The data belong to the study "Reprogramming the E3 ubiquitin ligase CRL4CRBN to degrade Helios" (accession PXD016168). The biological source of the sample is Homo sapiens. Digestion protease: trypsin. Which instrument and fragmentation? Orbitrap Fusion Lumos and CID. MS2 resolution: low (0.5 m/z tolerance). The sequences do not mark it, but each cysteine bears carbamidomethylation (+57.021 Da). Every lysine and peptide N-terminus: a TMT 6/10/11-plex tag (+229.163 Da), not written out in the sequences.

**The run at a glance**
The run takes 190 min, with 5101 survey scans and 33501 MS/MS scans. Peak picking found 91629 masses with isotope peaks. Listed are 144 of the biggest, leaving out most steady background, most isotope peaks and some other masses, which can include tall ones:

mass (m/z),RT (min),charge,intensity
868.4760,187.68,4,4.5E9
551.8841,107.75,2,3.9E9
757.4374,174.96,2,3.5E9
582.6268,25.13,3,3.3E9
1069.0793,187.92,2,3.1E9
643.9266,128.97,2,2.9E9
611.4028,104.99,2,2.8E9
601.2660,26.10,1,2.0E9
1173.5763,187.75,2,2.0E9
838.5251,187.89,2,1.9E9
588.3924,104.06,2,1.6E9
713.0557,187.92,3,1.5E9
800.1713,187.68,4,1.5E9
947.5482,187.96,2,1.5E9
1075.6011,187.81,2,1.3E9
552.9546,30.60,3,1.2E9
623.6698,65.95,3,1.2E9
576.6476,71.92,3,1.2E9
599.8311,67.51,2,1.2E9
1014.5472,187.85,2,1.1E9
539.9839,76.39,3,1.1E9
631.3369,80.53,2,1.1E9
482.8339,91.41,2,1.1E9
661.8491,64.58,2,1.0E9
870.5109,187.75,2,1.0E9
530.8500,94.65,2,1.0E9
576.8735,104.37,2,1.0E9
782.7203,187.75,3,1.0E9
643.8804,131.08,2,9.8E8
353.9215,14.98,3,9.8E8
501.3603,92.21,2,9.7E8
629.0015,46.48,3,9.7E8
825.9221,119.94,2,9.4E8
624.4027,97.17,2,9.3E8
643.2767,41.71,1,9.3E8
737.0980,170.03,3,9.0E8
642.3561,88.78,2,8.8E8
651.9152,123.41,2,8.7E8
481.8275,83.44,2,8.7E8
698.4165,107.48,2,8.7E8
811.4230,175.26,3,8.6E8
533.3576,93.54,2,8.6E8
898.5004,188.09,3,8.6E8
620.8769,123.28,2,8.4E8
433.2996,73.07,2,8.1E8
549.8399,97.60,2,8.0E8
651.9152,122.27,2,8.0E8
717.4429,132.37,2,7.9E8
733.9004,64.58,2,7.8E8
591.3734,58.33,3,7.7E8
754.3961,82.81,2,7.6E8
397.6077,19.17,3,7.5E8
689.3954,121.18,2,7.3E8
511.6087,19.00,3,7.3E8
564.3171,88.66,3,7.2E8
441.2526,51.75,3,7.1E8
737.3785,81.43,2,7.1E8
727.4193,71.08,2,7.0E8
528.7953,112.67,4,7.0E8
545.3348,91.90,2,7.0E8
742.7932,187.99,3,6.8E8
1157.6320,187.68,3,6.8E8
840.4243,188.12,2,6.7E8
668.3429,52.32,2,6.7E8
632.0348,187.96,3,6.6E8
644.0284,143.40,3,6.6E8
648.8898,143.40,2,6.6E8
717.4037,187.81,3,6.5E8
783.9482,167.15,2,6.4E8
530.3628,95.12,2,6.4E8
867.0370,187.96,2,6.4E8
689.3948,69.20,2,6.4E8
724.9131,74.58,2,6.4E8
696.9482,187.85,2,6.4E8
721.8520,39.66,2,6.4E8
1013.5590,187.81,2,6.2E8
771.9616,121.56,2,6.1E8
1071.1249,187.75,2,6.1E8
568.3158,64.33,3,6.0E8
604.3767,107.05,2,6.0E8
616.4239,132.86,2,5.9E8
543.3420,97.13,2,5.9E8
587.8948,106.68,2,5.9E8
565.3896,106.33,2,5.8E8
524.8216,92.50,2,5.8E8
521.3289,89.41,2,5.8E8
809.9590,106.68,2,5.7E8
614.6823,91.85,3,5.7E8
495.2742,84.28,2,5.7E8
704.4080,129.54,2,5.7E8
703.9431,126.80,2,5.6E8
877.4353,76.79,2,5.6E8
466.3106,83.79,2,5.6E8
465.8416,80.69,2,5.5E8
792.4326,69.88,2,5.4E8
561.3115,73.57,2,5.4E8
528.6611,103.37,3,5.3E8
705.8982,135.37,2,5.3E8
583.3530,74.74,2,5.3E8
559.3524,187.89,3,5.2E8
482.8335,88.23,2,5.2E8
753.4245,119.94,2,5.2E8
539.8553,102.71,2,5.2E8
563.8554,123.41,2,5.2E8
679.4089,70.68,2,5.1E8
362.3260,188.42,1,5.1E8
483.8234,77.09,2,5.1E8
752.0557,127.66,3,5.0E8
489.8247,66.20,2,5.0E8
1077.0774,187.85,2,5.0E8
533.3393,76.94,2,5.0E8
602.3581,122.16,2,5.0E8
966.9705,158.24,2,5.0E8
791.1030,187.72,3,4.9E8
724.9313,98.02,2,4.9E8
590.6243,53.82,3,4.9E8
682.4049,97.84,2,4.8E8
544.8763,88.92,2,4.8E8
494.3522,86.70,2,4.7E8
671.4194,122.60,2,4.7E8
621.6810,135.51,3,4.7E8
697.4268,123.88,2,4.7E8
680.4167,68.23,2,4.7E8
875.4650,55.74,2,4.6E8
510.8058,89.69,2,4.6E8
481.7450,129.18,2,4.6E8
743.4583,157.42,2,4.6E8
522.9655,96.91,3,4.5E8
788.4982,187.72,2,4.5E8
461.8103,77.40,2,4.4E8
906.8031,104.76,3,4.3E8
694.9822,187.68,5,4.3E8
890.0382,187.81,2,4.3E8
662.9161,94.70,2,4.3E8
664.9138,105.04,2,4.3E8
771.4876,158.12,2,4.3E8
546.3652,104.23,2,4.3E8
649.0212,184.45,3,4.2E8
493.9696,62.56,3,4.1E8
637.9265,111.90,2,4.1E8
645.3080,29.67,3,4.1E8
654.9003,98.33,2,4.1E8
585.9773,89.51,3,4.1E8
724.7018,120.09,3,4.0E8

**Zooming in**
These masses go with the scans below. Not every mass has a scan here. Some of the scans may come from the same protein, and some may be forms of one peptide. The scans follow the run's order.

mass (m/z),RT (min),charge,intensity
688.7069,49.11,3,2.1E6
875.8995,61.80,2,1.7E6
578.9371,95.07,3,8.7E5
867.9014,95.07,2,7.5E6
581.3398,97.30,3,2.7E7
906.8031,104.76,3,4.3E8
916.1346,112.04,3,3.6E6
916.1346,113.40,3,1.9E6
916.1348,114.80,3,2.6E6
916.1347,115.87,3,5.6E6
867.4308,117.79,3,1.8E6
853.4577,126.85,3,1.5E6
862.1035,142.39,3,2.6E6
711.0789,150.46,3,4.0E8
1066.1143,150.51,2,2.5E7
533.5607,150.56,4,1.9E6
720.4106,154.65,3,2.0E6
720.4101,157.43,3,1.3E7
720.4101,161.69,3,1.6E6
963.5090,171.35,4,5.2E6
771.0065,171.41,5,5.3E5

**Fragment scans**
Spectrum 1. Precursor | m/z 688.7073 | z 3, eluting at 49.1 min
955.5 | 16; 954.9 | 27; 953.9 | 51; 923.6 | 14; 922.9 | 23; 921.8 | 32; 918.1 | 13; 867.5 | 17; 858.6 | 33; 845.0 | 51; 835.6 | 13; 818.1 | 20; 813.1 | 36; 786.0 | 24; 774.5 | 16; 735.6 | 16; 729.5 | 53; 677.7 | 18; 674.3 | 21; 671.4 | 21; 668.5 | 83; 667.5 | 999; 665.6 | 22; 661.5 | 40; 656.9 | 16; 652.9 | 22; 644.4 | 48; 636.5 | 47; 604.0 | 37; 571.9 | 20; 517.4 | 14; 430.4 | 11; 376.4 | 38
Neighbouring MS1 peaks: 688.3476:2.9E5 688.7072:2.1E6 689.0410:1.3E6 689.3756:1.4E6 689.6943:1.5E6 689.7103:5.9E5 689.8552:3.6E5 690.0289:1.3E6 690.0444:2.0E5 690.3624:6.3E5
Leading candidate: TVSPDEITTRPM[Oxidation]DK
Posterior probability: 99%
Alternative assignments: none close
Peak labels: 376.4 = y(1)+; 604.0 = y(8)++; 818.1 = y(12)++; 729.5 = b(5)+; 858.6 = b(6)+; 665.6 = b(10)++; 845.0 = b(13)++

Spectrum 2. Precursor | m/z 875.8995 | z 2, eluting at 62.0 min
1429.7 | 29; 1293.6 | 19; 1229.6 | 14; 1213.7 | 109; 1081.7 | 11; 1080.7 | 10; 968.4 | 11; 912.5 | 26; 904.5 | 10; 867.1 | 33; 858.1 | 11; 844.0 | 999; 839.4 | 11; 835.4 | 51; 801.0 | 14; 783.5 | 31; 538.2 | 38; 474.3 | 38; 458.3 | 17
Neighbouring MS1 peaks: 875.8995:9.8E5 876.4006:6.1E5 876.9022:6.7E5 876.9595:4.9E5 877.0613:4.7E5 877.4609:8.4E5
Leading candidate: NNPVEEWDSEM[Oxidation]R
Posterior probability: 90%
Alternative assignments: none close
Peak labels: 538.2 = y(4)+; 839.4 = y(6)+; 1293.6 = y(10)+; 458.3 = b(2)+; 783.5 = b(5)+; 912.5 = b(6)+; 1213.7 = b(8)+; 1429.7 = b(10)+; 867.1 = precursor-H2O++

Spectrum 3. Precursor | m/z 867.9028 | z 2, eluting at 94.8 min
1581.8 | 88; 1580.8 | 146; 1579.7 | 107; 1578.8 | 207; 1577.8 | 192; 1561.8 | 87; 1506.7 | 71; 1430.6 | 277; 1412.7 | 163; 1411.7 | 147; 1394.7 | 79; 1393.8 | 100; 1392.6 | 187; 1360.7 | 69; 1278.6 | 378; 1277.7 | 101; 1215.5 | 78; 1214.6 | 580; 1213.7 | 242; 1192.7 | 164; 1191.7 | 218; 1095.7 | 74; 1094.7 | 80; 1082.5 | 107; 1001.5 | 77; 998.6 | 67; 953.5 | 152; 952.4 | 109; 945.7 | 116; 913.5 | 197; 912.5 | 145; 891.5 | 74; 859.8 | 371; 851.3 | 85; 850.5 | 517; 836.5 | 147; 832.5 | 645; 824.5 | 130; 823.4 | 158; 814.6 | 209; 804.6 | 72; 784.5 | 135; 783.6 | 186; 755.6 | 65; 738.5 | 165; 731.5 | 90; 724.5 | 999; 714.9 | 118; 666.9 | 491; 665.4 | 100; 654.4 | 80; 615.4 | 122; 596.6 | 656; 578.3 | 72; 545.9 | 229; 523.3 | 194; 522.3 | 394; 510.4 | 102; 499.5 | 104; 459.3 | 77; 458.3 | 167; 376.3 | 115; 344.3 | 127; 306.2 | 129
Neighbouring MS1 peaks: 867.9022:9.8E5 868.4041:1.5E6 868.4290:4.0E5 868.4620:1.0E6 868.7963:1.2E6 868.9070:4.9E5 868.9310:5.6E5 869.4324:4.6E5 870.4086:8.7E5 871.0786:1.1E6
Against scan 2, the neutral mass is about 15.99 Da lighter. Shared peaks include scan 2's b(2)+, b(6)+ and b(8)+. Moved by the same mass: scan 2's y(4)+ to 522.3, y(6)+ to 823.4, y(10)+ to 1277.7.
Leading candidate: NNPVEEWDSEMR
Posterior probability: 99%
Alternative assignments: none close
Peak labels: 306.2 = y(2)+; 522.3 = y(4)+; 823.4 = y(6)+; 952.4 = y(7)+; 1277.7 = y(10)+; 344.3 = b(1)+; 458.3 = b(2)+; 654.4 = b(4)+; 912.5 = b(6)+; 1213.7 = b(8)+; 1411.7 = b(10)-H2O+; 1412.7 = b(10)-NH3+; 755.6 = a(5)+; 859.8 = precursor-NH3++

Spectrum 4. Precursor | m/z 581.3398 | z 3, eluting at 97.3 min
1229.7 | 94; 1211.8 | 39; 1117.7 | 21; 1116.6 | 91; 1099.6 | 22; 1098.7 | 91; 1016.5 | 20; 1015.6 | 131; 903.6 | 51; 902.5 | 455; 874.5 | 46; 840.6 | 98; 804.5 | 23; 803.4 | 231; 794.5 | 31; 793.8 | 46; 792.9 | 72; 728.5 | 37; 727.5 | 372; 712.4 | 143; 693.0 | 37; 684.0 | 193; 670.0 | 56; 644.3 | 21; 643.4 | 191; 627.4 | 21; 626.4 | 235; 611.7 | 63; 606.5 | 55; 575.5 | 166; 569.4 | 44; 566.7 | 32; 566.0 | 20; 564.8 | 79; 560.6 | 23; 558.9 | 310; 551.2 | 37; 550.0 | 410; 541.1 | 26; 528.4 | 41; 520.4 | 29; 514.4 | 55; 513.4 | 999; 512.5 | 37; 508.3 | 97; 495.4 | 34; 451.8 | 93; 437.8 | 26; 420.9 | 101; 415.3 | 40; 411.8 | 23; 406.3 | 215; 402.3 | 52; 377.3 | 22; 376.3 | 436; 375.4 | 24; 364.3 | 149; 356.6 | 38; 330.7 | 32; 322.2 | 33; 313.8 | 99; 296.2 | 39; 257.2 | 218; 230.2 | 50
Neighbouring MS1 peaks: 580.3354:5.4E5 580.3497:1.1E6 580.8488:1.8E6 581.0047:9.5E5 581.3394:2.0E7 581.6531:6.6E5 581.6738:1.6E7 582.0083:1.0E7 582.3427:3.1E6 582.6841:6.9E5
Leading candidate: GQLDCVITLHK
Posterior probability: 99%
Alternative assignments: none close
Peak labels: 376.3 = y(1)+; 513.4 = y(2)+; 257.2 = y(2)++; 626.4 = y(3)+; 313.8 = y(3)++; 727.5 = y(4)+; 364.3 = y(4)++; 840.6 = y(5)+; 420.9 = y(5)++; 415.3 = b(2)+; 528.4 = b(3)+; 643.4 = b(4)+; 803.4 = b(5)+; 402.3 = b(5)++; 902.5 = b(6)+; 451.8 = b(6)++; 1015.6 = b(7)+; 508.3 = b(7)++; 1116.6 = b(8)+; 558.9 = b(8)++; 1229.7 = b(9)+; 684.0 = b(10)++; 495.4 = y(2)-H2O+; 411.8 = y(5)-H2O++; 1098.7 = b(8)-H2O+; 1211.8 = b(9)-H2O+; 606.5 = b(9)-H2O++; 550.0 = b(8)-H2O++ or y(7)++; 575.5 = precursor-H2O+++; 377.3 = y(1)+ iso1; 514.4 = y(2)+ iso1; 627.4 = y(3)+ iso1; 644.3 = b(4)+ iso1; 804.5 = b(5)+ iso1; 903.6 = b(6)+ iso1; 1016.5 = b(7)+ iso1; 1117.7 = b(8)+ iso1

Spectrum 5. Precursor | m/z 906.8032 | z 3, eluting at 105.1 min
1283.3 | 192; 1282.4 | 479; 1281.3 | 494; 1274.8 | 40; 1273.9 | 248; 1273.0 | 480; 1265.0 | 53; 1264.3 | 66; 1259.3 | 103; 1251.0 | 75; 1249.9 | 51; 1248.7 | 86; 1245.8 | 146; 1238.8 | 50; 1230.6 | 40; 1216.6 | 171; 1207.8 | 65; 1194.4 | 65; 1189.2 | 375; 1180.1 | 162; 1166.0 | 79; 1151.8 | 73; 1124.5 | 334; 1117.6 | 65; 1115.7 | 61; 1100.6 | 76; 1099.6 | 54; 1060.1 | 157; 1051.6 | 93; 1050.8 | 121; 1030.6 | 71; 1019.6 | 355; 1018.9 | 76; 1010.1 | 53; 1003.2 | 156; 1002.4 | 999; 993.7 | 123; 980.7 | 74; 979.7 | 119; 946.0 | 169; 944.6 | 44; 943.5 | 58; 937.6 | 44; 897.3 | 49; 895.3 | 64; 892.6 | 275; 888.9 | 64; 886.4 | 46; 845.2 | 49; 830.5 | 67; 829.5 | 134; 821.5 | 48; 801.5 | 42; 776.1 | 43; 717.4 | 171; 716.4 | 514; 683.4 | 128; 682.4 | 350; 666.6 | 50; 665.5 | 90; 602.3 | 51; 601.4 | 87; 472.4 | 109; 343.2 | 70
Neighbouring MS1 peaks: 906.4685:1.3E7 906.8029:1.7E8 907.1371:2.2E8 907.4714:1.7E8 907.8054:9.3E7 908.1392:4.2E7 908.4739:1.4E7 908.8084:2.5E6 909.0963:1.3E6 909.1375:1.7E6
Leading candidate: LEEDINSSMTNSTAASRPPVTLR
Posterior probability: 99%
Alternative assignments: none close
Peak labels: 682.4 = y(6)+; 845.2 = y(16)++; 1002.4 = y(19)++; 1124.5 = y(21)++; 343.2 = b(1)+; 472.4 = b(2)+; 601.4 = b(3)+; 716.4 = b(4)+; 829.5 = b(5)+; 943.5 = b(6)+; 1030.6 = b(7)+; 1117.6 = b(8)+; 1248.7 = b(9)+; 776.1 = b(12)++; 1018.9 = b(17)++; 1216.6 = b(21)++; 1273.0 = b(22)++; 665.5 = y(6)-NH3+; 821.5 = y(7)-NH3+; 979.7 = y(9)-NH3+; 1238.8 = y(12)-NH3+; 1099.6 = b(8)-H2O+; 1100.6 = b(8)-NH3+; 1230.6 = b(9)-H2O+; 1050.8 = y(20)-H2O++ or y(10)-NH3+; 666.6 = y(6)-NH3+ iso1; 683.4 = y(6)+ iso1; 717.4 = b(4)+ iso1; 830.5 = b(5)+ iso1; 944.6 = b(6)+ iso1; 980.7 = y(9)-NH3+ iso1

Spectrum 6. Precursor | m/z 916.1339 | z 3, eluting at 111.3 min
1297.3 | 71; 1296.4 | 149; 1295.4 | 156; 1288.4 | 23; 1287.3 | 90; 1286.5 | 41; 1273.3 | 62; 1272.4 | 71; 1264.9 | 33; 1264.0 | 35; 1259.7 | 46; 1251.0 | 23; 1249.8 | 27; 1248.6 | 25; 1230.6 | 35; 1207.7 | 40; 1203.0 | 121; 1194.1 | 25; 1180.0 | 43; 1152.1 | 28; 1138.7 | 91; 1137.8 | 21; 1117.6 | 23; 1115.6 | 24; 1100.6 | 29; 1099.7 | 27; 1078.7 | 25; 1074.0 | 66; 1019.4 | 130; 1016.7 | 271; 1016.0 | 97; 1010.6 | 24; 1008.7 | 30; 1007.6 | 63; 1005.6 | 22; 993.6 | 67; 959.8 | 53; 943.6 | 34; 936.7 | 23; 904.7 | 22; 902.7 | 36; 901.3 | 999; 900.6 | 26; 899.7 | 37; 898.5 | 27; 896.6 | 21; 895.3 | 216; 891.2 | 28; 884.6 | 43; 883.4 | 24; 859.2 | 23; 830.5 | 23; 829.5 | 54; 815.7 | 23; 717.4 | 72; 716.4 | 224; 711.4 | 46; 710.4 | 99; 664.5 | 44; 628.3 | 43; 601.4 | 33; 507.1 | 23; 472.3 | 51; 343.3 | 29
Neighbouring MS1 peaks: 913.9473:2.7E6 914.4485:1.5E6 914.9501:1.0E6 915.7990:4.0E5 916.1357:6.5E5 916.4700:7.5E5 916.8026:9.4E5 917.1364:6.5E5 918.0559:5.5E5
Against scan 5, this peptide measures about 27.99 Da heavier. The peaks in common include scan 5's b(2)+, b(3)+, b(4)+, b(5)+, b(6)+, b(8)+, b(9)+ and b(17)++. Shifted by that mass, divided by the ion's charge: that scan's y(6)+ to 710.4, y(16)++ to 859.2, y(19)++ to 1016.0.
Leading candidate: LEEDINSSMTNSTAASRPPVT[Formyl]LR
Posterior probability: 65%
Alternative assignments: LEEDINSSMTNSTAAS[Formyl]RPPVTLR (10%); LEEDINSSMT[Formyl]NSTAASRPPVTLR (5%); none of these (20%)
The site of the modification is ambiguous.
Peak labels (top candidate): 710.4 = y(6)+; 815.7 = y(15)++; 859.2 = y(16)++; 902.7 = y(17)++; 1016.0 = y(19)++; 1203.0 = y(22)++; 343.3 = b(1)+; 472.3 = b(2)+; 601.4 = b(3)+; 716.4 = b(4)+; 829.5 = b(5)+; 943.6 = b(6)+; 1117.6 = b(8)+; 1248.6 = b(9)+; 1019.4 = b(17)++; 1099.7 = b(8)-H2O+; 711.4 = y(6)+ iso1; 717.4 = b(4)+ iso1; 830.5 = b(5)+ iso1

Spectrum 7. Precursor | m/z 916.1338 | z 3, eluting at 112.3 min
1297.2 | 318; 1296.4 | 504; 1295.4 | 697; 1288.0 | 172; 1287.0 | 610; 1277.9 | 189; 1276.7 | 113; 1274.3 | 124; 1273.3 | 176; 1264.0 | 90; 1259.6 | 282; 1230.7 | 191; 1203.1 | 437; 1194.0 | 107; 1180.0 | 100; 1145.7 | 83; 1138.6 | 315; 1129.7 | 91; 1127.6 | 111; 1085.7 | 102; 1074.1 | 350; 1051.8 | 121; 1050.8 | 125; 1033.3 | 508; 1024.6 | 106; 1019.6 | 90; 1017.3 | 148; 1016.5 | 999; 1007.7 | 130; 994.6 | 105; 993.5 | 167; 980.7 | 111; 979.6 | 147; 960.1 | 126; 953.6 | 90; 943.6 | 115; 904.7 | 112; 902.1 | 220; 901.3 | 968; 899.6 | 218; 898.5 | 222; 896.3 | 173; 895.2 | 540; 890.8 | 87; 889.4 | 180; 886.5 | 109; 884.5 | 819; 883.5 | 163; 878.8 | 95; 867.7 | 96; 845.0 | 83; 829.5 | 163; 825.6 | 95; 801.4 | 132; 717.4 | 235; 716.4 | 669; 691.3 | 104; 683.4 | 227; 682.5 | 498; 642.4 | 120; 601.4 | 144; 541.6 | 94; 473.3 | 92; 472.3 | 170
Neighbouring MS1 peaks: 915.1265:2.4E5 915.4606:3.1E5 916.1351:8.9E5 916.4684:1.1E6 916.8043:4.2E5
Against scan 5, the neutral mass is about 27.99 Da heavier. Recurring here: scan 5's b(2)+, b(3)+, b(4)+, b(5)+, b(6)+, y(6)+ and y(16)++. Shifted by that mass, divided by the ion's charge: that scan's b(8)+ to 1145.7, b(9)+ to 1276.7, b(17)++ to 1033.3, b(22)++ to 1287.0, y(19)++ to 1016.5.
Leading candidate: LEEDINS[Formyl]SMTNSTAASRPPVTLR
Posterior probability: 75%
Alternative assignments: LEEDINSS[Formyl]MTNSTAASRPPVTLR (15%); none of these (10%)
The site of the modification is ambiguous.
Peak labels (top candidate): 682.5 = y(6)+; 845.0 = y(16)++; 1016.5 = y(19)++; 472.3 = b(2)+; 601.4 = b(3)+; 716.4 = b(4)+; 829.5 = b(5)+; 943.6 = b(6)+; 1145.7 = b(8)+; 1276.7 = b(9)+; 1033.3 = b(17)++; 1287.0 = b(22)++; 1127.6 = b(8)-H2O+; 1259.6 = b(9)-NH3+; 801.4 = y(15)++ or a(5)+; 683.4 = y(6)+ iso1; 717.4 = b(4)+ iso1

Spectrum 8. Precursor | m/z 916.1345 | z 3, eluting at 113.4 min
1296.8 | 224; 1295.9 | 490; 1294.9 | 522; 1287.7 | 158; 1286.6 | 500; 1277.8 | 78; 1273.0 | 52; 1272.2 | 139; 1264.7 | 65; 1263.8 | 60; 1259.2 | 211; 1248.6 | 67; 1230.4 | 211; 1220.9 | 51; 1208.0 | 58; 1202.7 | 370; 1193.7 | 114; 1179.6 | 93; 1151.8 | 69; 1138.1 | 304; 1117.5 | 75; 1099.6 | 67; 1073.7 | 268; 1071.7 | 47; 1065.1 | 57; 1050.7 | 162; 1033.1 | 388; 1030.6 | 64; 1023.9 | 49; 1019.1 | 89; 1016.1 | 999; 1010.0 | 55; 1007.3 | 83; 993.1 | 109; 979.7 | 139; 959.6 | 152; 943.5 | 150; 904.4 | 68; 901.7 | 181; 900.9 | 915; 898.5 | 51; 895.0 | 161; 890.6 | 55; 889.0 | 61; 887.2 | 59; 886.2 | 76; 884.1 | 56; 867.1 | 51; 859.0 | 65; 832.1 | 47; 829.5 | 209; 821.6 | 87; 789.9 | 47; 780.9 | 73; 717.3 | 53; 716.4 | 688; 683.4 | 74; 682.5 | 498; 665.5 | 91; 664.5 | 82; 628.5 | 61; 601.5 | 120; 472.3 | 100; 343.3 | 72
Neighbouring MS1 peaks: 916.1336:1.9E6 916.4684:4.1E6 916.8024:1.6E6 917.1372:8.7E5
Against scan 5, the neutral mass is about 27.99 Da heavier. The peaks in common include that scan's b(3)+, b(4)+, b(5)+, b(6)+, b(7)+, b(8)+, b(9)+ and y(6)+. Moved by the same mass, divided by the ion's charge: that scan's b(12)++ to 789.9, b(17)++ to 1033.1, b(21)++ to 1230.4, b(22)++ to 1286.6, y(16)++ to 859.0.
Leading candidate: LEEDINSSMT[Formyl]NSTAASRPPVTLR
Posterior probability: 50%
Alternative assignments: LEEDINSSMTNS[Formyl]TAASRPPVTLR (30%); none of these (20%)
The site of the modification is ambiguous.
Peak labels (top candidate): 682.5 = y(6)+; 628.5 = y(12)++; 859.0 = y(16)++; 959.6 = y(18)++; 1016.1 = y(19)++; 1073.7 = y(20)++; 1138.1 = y(21)++; 1202.7 = y(22)++; 343.3 = b(1)+; 472.3 = b(2)+; 601.5 = b(3)+; 716.4 = b(4)+; 829.5 = b(5)+; 943.5 = b(6)+; 1030.6 = b(7)+; 1117.5 = b(8)+; 1248.6 = b(9)+; 789.9 = b(12)++; 1033.1 = b(17)++; 1179.6 = b(20)++; 1230.4 = b(21)++; 1286.6 = b(22)++; 664.5 = y(6)-H2O+; 665.5 = y(6)-NH3+; 821.6 = y(7)-NH3+; 979.7 = y(9)-NH3+; 1050.7 = y(10)-NH3+; 1007.3 = y(19)-H2O++; 1193.7 = y(22)-H2O++; 1099.6 = b(8)-H2O+; 780.9 = b(12)-H2O++; 867.1 = b(14)-H2O++; 1277.8 = b(22)-H2O++; 683.4 = y(6)+ iso1; 717.3 = b(4)+ iso1

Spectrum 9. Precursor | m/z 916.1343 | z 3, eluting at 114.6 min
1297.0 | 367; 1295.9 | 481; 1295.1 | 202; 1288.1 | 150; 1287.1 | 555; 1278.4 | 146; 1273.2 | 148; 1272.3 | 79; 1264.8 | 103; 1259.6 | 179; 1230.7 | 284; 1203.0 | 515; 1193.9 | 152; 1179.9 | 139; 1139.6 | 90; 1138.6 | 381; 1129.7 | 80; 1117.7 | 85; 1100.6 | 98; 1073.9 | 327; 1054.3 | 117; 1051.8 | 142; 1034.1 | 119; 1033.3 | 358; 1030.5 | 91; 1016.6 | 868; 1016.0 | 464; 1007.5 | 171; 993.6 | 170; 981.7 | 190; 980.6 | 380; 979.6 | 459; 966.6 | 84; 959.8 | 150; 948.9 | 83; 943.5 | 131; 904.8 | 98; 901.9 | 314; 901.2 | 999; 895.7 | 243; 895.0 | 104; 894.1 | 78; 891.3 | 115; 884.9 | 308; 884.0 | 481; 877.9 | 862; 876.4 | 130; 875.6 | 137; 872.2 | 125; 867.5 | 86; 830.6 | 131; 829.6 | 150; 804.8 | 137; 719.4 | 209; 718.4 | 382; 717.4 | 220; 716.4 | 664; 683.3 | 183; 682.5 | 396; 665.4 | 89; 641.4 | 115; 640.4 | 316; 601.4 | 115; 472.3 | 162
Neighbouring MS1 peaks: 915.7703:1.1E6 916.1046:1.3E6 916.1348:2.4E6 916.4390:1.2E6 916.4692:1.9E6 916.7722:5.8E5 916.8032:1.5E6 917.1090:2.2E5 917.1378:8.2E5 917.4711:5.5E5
Leading candidate: LEEDINSSMTNS[Formyl]TAASRPPVTLR
Posterior probability: 25%
Alternative assignments: LEEDINSSMTNSTAAS[Formyl]RPPVTLR (15%); LEEDINSSMT[Formyl]NSTAASRPPVTLR (15%); LEEDINSSMTNST[Formyl]AASRPPVTLR (15%); none of these (30%)
The site of the modification is ambiguous.
Peak labels (top candidate): 682.5 = y(6)+; 959.8 = y(18)++; 640.4 = y(18)+++; 1016.0 = y(19)++; 1073.9 = y(20)++; 1203.0 = y(22)++; 472.3 = b(2)+; 601.4 = b(3)+; 716.4 = b(4)+; 829.6 = b(5)+; 943.5 = b(6)+; 1030.5 = b(7)+; 1117.7 = b(8)+; 876.4 = b(14)++; 1033.3 = b(17)++; 1179.9 = b(20)++; 1287.1 = b(22)++; 665.4 = y(6)-NH3+; 1100.6 = b(8)-NH3+; 683.3 = y(6)+ iso1; 717.4 = b(4)+ iso1

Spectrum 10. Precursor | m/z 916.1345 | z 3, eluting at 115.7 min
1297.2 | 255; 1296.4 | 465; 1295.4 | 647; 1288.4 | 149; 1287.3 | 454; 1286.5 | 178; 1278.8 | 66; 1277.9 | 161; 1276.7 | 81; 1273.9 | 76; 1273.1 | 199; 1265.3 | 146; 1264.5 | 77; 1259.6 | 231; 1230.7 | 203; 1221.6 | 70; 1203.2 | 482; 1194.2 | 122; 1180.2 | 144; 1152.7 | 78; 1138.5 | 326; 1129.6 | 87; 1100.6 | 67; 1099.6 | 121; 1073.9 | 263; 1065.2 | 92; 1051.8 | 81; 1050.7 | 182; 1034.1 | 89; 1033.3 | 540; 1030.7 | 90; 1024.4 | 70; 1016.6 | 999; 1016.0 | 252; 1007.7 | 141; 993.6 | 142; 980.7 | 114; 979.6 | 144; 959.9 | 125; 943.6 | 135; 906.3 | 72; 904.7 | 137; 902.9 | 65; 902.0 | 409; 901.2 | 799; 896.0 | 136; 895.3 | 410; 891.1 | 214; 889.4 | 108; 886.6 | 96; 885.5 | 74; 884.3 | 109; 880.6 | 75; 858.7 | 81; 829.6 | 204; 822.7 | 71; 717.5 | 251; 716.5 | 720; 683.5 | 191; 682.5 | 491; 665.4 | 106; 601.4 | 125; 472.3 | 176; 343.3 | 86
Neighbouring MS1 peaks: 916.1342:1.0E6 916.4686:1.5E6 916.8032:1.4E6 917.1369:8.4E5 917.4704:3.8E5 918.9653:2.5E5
Leading candidate: LEEDINSSMTNS[Formyl]TAASRPPVTLR
Posterior probability: 25%
Alternative assignments: LEEDINSSMT[Formyl]NSTAASRPPVTLR (15%); LEEDINSSMTNST[Formyl]AASRPPVTLR (15%); LEEDINSSMTNSTAAS[Formyl]RPPVTLR (15%); none of these (30%)
The site of the modification is ambiguous.
Peak labels (top candidate): 682.5 = y(6)+; 959.9 = y(18)++; 1016.0 = y(19)++; 1073.9 = y(20)++; 1138.5 = y(21)++; 343.3 = b(1)+; 472.3 = b(2)+; 601.4 = b(3)+; 716.5 = b(4)+; 829.6 = b(5)+; 943.6 = b(6)+; 1030.7 = b(7)+; 1033.3 = b(17)++; 665.4 = y(6)-NH3+; 979.6 = y(9)-NH3+; 1050.7 = y(10)-NH3+; 1099.6 = b(8)-H2O+; 1277.9 = b(22)-H2O++; 683.5 = y(6)+ iso1; 717.5 = b(4)+ iso1; 980.7 = y(9)-NH3+ iso1; 1051.8 = y(10)-NH3+ iso1

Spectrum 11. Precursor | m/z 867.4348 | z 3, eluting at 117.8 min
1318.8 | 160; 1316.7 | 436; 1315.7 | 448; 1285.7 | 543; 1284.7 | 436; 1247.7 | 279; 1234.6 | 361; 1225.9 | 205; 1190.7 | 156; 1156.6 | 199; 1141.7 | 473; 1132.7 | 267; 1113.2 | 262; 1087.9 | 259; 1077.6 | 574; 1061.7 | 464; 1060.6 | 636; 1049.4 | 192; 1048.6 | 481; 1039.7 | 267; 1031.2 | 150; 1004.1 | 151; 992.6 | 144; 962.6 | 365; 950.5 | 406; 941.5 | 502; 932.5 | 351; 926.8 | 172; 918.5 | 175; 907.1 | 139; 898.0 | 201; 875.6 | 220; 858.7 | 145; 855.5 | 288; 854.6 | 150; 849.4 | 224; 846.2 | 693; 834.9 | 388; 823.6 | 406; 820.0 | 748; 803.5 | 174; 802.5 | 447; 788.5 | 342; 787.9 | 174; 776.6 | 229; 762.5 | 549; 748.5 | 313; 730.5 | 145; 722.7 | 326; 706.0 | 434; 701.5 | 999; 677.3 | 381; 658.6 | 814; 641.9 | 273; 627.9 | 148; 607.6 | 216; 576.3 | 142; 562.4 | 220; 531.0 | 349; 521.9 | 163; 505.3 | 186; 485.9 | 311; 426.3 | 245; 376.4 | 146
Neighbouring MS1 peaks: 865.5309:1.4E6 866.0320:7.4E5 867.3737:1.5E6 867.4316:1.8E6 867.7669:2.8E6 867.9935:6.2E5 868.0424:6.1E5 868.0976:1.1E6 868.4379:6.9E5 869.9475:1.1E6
Leading candidate: FAM[Oxidation]MHGGTGFAGIDSSSPEVK
Posterior probability: 50%
Alternative assignments: FAMM[Oxidation]HGGTGFAGIDSSSPEVK (40%)
The site of the modification is ambiguous.
Peak labels (top candidate): 376.4 = y(1)+; 701.5 = y(4)+; 788.5 = y(5)+; 875.6 = y(6)+; 962.6 = y(7)+; 1077.6 = y(8)+; 1190.7 = y(9)+; 1247.7 = y(10)+; 1318.8 = y(11)+; 641.9 = b(10)++; 677.3 = b(11)++; 706.0 = b(12)++; 820.0 = b(14)++; 907.1 = b(16)++; 950.5 = b(17)++; 854.6 = b(15)-H2O++; 898.0 = b(16)-H2O++; 1060.6 = b(8)-H2O+ or y(8)-NH3+

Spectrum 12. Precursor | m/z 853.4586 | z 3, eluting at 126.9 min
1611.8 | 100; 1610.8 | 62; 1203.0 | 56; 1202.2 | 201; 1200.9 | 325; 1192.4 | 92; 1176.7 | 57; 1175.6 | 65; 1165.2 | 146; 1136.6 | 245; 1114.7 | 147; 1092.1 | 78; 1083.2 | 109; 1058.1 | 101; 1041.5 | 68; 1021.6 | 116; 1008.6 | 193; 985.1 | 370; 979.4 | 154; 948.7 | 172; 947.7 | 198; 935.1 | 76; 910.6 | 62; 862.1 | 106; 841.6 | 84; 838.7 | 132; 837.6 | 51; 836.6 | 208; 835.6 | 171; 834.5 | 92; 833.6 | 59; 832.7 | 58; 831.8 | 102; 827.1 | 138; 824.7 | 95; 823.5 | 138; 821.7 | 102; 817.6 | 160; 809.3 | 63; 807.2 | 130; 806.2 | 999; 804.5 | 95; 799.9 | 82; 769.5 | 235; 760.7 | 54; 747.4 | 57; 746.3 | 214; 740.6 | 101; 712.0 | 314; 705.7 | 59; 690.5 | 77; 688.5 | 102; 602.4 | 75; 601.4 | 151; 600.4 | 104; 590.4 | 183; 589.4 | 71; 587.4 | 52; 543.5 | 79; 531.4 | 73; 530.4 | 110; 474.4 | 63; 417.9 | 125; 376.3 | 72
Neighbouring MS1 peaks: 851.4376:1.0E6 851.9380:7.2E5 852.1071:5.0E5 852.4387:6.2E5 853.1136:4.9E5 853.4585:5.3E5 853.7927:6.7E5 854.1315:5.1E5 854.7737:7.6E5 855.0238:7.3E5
Leading candidate: TIVFSEDDKNDMDITK
Posterior probability: 99%
Alternative assignments: none close
Peak labels: 376.3 = y(1)+; 590.4 = y(3)+; 705.7 = y(4)+; 836.6 = y(5)+; 712.0 = y(8)++; 769.5 = y(9)++; 827.1 = y(10)++; 935.1 = y(12)++; 1008.6 = y(13)++; 1058.1 = y(14)++; 1114.7 = y(15)++; 543.5 = b(3)+; 690.5 = b(4)+; 1021.6 = b(7)+; 1136.6 = b(8)+; 804.5 = b(10)++; 862.1 = b(11)++; 985.1 = b(13)++; 1041.5 = b(14)++; 1092.1 = b(15)++; 688.5 = y(4)-NH3+; 1083.2 = b(15)-H2O++; 837.6 = y(5)+ iso1

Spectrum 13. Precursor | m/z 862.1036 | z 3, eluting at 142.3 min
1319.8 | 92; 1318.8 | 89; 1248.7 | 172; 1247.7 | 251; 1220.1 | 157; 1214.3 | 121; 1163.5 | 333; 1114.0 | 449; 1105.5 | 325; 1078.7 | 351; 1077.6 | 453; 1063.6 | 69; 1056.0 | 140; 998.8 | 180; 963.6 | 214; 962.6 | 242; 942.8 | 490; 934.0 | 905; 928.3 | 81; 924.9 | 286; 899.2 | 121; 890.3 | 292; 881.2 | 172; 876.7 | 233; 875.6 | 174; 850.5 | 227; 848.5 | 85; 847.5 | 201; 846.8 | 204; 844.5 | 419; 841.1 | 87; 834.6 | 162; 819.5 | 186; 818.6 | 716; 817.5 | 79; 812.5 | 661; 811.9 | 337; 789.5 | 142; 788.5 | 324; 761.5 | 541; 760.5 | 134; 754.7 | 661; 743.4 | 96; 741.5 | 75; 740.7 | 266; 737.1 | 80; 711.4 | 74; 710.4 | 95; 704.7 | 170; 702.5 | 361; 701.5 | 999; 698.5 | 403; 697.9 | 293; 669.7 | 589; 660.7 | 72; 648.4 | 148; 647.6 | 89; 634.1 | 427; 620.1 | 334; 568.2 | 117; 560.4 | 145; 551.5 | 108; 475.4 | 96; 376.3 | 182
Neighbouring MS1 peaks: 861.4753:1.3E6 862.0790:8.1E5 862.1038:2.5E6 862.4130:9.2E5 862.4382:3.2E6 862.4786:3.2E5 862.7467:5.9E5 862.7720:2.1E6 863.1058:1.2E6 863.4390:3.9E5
Leading candidate: FAMMHGGTGFAGIDSSSPEVK
Posterior probability: 99%
Alternative assignments: none close
Peak labels: 376.3 = y(1)+; 475.4 = y(2)+; 701.5 = y(4)+; 788.5 = y(5)+; 875.6 = y(6)+; 962.6 = y(7)+; 1077.6 = y(8)+; 1247.7 = y(10)+; 1318.8 = y(11)+; 841.1 = y(15)++; 737.1 = y(20)+++; 710.4 = b(4)+; 847.5 = b(5)+; 560.4 = b(9)++; 634.1 = b(10)++; 697.9 = b(12)++; 754.7 = b(13)++; 811.9 = b(14)++; 899.2 = b(16)++; 942.8 = b(17)++; 551.5 = a(3)+ or b(9)-H2O++; 669.7 = b(11)++ or y(18)+++; 702.5 = y(4)+ iso1; 789.5 = y(5)+ iso1; 848.5 = b(5)+ iso1; 1078.7 = y(8)+ iso1; 1248.7 = y(10)+ iso1

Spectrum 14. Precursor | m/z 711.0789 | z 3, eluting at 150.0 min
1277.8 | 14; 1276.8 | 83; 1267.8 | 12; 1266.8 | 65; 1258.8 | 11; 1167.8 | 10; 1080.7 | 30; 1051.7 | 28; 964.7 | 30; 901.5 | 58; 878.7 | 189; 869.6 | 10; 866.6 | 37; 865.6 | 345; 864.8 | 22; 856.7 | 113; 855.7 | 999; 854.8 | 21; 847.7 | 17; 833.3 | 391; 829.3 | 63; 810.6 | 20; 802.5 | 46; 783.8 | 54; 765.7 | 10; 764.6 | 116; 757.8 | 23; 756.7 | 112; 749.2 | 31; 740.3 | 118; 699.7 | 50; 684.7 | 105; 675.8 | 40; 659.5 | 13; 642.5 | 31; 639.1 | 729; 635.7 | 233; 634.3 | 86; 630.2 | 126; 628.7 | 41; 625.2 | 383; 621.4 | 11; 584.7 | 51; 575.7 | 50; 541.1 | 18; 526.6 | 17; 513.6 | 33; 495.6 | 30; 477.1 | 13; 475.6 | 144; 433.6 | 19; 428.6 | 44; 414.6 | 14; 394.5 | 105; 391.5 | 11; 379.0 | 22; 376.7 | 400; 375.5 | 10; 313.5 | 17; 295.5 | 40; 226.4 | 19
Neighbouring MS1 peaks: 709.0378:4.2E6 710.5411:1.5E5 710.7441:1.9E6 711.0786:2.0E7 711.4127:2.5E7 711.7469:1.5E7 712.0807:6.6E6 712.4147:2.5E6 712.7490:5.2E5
Leading candidate: AITIAGVPQSVTECVK
Posterior probability: 99%
Alternative assignments: none close
Peak labels: 376.7 = y(1)+; 475.6 = y(2)+; 635.7 = y(3)+; 764.6 = y(4)+; 865.6 = y(5)+; 964.7 = y(6)+; 1051.7 = y(7)+; 1276.8 = y(9)+; 639.1 = y(9)++; 628.7 = b(4)+; 699.7 = b(5)+; 756.7 = b(6)+; 855.7 = b(7)+; 1080.7 = b(9)+; 584.7 = b(10)++; 1266.8 = b(11)+; 634.3 = b(11)++; 684.7 = b(12)++; 749.2 = b(13)++; 829.3 = b(14)++; 878.7 = b(15)++; 630.2 = y(9)-H2O++; 575.7 = b(10)-H2O++; 625.2 = b(11)-H2O++; 675.8 = b(12)-H2O++; 740.3 = b(13)-H2O++; 757.8 = b(6)+ iso1; 765.7 = y(4)+ iso1; 856.7 = b(7)+ iso1; 866.6 = y(5)+ iso1; 1267.8 = b(11)+ iso1; 1277.8 = y(9)+ iso1

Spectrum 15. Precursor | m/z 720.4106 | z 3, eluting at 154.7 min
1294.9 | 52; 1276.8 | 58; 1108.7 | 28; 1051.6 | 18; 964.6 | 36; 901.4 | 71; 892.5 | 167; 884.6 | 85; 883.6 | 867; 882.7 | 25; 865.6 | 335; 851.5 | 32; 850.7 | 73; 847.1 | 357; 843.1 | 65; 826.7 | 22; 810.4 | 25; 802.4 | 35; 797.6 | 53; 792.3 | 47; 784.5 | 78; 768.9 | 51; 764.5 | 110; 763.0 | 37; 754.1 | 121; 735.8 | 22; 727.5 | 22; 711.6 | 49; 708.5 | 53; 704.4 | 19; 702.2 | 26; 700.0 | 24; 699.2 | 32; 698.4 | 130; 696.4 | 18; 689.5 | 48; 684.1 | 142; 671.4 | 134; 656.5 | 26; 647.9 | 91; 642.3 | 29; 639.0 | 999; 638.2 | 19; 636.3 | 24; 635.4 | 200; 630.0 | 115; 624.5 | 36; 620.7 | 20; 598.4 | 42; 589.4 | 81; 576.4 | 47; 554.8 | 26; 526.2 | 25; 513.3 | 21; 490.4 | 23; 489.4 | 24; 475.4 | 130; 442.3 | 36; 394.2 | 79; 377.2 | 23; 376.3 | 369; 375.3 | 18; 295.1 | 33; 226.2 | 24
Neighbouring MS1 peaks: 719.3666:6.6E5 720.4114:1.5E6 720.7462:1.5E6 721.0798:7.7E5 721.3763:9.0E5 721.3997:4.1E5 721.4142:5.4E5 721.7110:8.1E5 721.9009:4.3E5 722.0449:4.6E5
Against scan 14, this peptide measures about 28.00 Da heavier. The peaks in common include that scan's y(1)+, y(2)+, y(3)+, y(4)+, y(5)+, y(6)+, y(7)+ and y(9)++. Moved by the same mass: that scan's b(4)+ to 656.5, b(5)+ to 727.5, b(6)+ to 784.5, b(7)+ to 883.6, b(9)+ to 1108.7.
Leading candidate: AIT[Formyl]IAGVPQSVTECVK
Posterior probability: 80%
Alternative assignments: none of these (20%)
Peak labels: 376.3 = y(1)+; 475.4 = y(2)+; 635.4 = y(3)+; 764.5 = y(4)+; 865.6 = y(5)+; 964.6 = y(6)+; 1051.6 = y(7)+; 639.0 = y(9)++; 656.5 = b(4)+; 727.5 = b(5)+; 784.5 = b(6)+; 883.6 = b(7)+; 1108.7 = b(9)+; 554.8 = b(9)++; 598.4 = b(10)++; 1294.9 = b(11)+; 647.9 = b(11)++; 698.4 = b(12)++; 763.0 = b(13)++; 843.1 = b(14)++; 892.5 = b(15)++; 630.0 = y(9)-H2O++; 589.4 = b(10)-H2O++; 689.5 = b(12)-H2O++; 754.1 = b(13)-H2O++; 377.2 = y(1)+ iso1; 636.3 = y(3)+ iso1; 884.6 = b(7)+ iso1

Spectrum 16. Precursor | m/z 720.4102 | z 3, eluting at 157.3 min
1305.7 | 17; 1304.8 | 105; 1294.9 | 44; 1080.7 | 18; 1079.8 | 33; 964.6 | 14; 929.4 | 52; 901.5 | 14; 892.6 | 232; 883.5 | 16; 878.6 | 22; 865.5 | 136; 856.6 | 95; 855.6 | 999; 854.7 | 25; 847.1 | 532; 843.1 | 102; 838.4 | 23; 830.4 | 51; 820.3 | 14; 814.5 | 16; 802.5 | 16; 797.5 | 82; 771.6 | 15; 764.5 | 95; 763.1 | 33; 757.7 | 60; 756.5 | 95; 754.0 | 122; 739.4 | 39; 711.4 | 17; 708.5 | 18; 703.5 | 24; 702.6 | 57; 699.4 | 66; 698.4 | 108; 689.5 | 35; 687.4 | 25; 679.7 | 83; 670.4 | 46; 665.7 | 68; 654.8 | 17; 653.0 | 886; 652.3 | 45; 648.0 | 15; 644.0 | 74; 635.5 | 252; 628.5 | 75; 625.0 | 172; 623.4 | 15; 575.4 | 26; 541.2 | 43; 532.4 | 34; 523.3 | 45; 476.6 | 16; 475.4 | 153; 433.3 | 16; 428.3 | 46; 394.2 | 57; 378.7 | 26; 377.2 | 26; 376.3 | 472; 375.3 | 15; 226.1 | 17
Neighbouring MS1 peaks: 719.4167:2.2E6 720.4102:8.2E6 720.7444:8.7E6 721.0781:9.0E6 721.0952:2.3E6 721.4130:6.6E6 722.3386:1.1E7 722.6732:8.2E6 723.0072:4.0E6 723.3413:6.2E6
Compared with scan 14, this peptide measures about 27.99 Da heavier. The peaks in common include that scan's b(7)+, b(9)+, y(1)+, y(2)+, y(3)+, y(4)+, y(5)+ and y(6)+. Shifted by that mass, divided by the ion's charge: that scan's b(11)+ to 1294.9, b(12)++ to 698.4, b(13)++ to 763.1, b(14)++ to 843.1, b(15)++ to 892.6.
Leading candidate: AITIAGVPQS[Formyl]VTECVK
Posterior probability: 90%
Alternative assignments: none close
Peak labels: 376.3 = y(1)+; 475.4 = y(2)+; 635.5 = y(3)+; 764.5 = y(4)+; 865.5 = y(5)+; 964.6 = y(6)+; 1079.8 = y(7)+; 1304.8 = y(9)+; 653.0 = y(9)++; 702.6 = y(10)++; 628.5 = b(4)+; 756.5 = b(6)+; 855.6 = b(7)+; 1080.7 = b(9)+; 1294.9 = b(11)+; 698.4 = b(12)++; 763.1 = b(13)++; 843.1 = b(14)++; 892.6 = b(15)++; 644.0 = y(9)-H2O++; 689.5 = b(12)-H2O++; 754.0 = b(13)-H2O++; 377.2 = y(1)+ iso1; 476.6 = y(2)+ iso1; 757.7 = b(6)+ iso1; 856.6 = b(7)+ iso1; 1305.7 = y(9)+ iso1

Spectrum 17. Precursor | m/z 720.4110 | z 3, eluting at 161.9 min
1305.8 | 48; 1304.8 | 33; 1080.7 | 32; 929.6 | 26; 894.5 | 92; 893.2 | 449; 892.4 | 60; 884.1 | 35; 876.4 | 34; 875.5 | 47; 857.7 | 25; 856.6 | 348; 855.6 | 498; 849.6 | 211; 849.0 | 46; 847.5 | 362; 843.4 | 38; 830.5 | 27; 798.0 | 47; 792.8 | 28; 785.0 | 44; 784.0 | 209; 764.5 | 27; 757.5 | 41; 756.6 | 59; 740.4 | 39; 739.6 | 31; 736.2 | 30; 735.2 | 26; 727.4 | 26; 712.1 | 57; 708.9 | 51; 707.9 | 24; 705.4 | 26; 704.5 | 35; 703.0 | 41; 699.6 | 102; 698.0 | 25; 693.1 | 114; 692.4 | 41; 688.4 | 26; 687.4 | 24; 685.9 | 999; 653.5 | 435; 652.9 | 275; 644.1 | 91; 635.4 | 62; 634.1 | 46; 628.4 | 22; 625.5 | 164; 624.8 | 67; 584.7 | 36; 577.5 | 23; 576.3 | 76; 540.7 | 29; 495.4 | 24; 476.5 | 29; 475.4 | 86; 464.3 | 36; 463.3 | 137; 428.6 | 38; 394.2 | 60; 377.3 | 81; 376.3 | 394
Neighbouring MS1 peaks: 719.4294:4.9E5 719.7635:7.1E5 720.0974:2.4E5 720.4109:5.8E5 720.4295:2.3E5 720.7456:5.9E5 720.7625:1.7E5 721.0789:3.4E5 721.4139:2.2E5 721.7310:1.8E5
The same precursor as scan 16, but 5 min later. A modification may sit on another residue here, which would move the fragments between the two sites. Recurring here: that scan's b(7)+, b(9)+, y(1)+, y(2)+, y(3)+, y(4)+, y(9)+ and y(9)++.
Leading candidate: AITIAGVPQSVT[Formyl]ECVK
Posterior probability: 90%
Alternative assignments: none close
Peak labels: 376.3 = y(1)+; 475.4 = y(2)+; 635.4 = y(3)+; 764.5 = y(4)+; 1304.8 = y(9)+; 652.9 = y(9)++; 628.4 = b(4)+; 699.6 = b(5)+; 756.6 = b(6)+; 855.6 = b(7)+; 1080.7 = b(9)+; 875.5 = y(5)-H2O+; 644.1 = y(9)-H2O++; 377.3 = y(1)+ iso1; 476.5 = y(2)+ iso1; 856.6 = b(7)+ iso1; 876.4 = y(5)-H2O+ iso1

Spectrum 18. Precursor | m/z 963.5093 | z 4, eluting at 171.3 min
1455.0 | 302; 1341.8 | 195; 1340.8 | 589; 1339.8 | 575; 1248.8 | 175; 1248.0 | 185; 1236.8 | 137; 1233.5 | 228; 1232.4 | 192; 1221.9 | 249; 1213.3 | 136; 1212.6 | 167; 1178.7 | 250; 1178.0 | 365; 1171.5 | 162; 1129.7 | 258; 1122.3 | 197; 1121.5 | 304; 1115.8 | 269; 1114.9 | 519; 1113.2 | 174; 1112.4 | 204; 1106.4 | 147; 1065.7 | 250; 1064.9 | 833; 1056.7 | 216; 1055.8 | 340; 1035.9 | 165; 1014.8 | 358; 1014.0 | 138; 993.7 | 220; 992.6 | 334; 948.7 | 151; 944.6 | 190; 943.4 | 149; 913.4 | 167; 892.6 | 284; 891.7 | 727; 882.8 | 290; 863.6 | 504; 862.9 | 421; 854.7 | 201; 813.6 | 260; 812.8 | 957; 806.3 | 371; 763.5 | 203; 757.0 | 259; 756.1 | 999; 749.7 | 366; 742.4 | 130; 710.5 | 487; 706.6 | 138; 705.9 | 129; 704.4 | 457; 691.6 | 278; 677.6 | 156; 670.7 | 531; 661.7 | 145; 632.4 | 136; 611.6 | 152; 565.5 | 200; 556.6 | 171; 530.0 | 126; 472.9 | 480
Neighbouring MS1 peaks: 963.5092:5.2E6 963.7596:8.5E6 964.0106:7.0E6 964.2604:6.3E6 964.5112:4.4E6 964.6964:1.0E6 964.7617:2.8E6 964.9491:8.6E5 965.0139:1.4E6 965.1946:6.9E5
Leading candidate: KLEDNYCEITGMNTLLSAPIHTQMQQK
Posterior probability: 99%
Alternative assignments: none close
Peak labels: 632.4 = y(3)+; 763.5 = y(4)+; 891.7 = y(5)+; 992.6 = y(6)+; 1129.7 = y(7)+; 565.5 = y(7)++; 1339.8 = y(9)+; 670.7 = y(9)++; 749.7 = y(11)++; 806.3 = y(12)++; 862.9 = y(13)++; 913.4 = y(14)++; 1035.9 = y(16)++; 1114.9 = y(18)++; 1171.5 = y(19)++; 944.6 = b(4)+; 472.9 = b(4)++; 530.0 = b(5)++; 1221.9 = b(6)+; 611.6 = b(6)++; 691.6 = b(7)++; 756.1 = b(8)++; 812.8 = b(9)++; 1014.0 = b(13)++; 1064.9 = b(14)++; 1121.5 = b(15)++; 1178.0 = b(16)++; 892.6 = y(5)+ iso1; 993.7 = y(6)+ iso1; 1340.8 = y(9)+ iso1

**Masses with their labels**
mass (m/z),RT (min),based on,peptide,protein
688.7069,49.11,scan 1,TVSPDEITTRPM[Oxidation]DK,KNL1
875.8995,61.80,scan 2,NNPVEEWDSEM[Oxidation]R,KNL1
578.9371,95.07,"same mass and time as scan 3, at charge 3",NNPVEEWDSEMR,KNL1
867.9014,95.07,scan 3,NNPVEEWDSEMR,KNL1
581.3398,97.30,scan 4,GQLDCVITLHK,KNL1
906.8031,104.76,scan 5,LEEDINSSMTNSTAASRPPVTLR,PCBP1
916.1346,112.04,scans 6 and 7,LEEDINS[Formyl]SMTNSTAASRPPVTLR (site uncertain),PCBP1
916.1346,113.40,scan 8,LEEDINSSMT[Formyl]NSTAASRPPVTLR (uncertain),"PCBP1, if the peptide is right"
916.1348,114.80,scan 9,LEEDINSSMTNS[Formyl]TAASRPPVTLR (only a guess),"PCBP1, if the peptide is right"
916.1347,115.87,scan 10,LEEDINSSMTNS[Formyl]TAASRPPVTLR (only a guess),"PCBP1, if the peptide is right"
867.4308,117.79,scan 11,FAM[Oxidation]MHGGTGFAGIDSSSPEVK (site uncertain),PCBP1
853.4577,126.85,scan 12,TIVFSEDDKNDMDITK,KNL1
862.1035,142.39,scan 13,FAMMHGGTGFAGIDSSSPEVK,PCBP1
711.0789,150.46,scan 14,AITIAGVPQSVTECVK,PCBP1
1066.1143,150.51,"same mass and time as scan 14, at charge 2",AITIAGVPQSVTECVK,PCBP1
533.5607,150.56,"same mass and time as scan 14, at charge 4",AITIAGVPQSVTECVK,PCBP1
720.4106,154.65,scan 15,AIT[Formyl]IAGVPQSVTECVK (uncertain),"PCBP1, if the peptide is right"
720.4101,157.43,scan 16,AITIAGVPQS[Formyl]VTECVK,PCBP1
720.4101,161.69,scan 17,AITIAGVPQSVT[Formyl]ECVK,PCBP1
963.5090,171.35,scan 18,KLEDNYCEITGMNTLLSAPIHTQMQQK,KNL1
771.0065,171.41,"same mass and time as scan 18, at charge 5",KLEDNYCEITGMNTLLSAPIHTQMQQK,KNL1

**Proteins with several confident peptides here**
- Scans 1, 2, 3, 4, 12 and 18: 5 peptides of Outer kinetochore KNL1 complex subunit KNL1 (KNL1, Q8NG31). These scans cover residues 124-150, 887-902, 954-967, 1403-1413 and 2068-2079 of its 2342 residues.
- Scans 5, 7, 11, 13, 14, 16 and 17: 3 peptides of Poly(rC)-binding protein 1 (PCBP1, Q15365). These scans cover residues 79-101, 145-160 and 248-268 of its 356 residues. Scans 6, 8, 9, 10 and 15 may belong here too.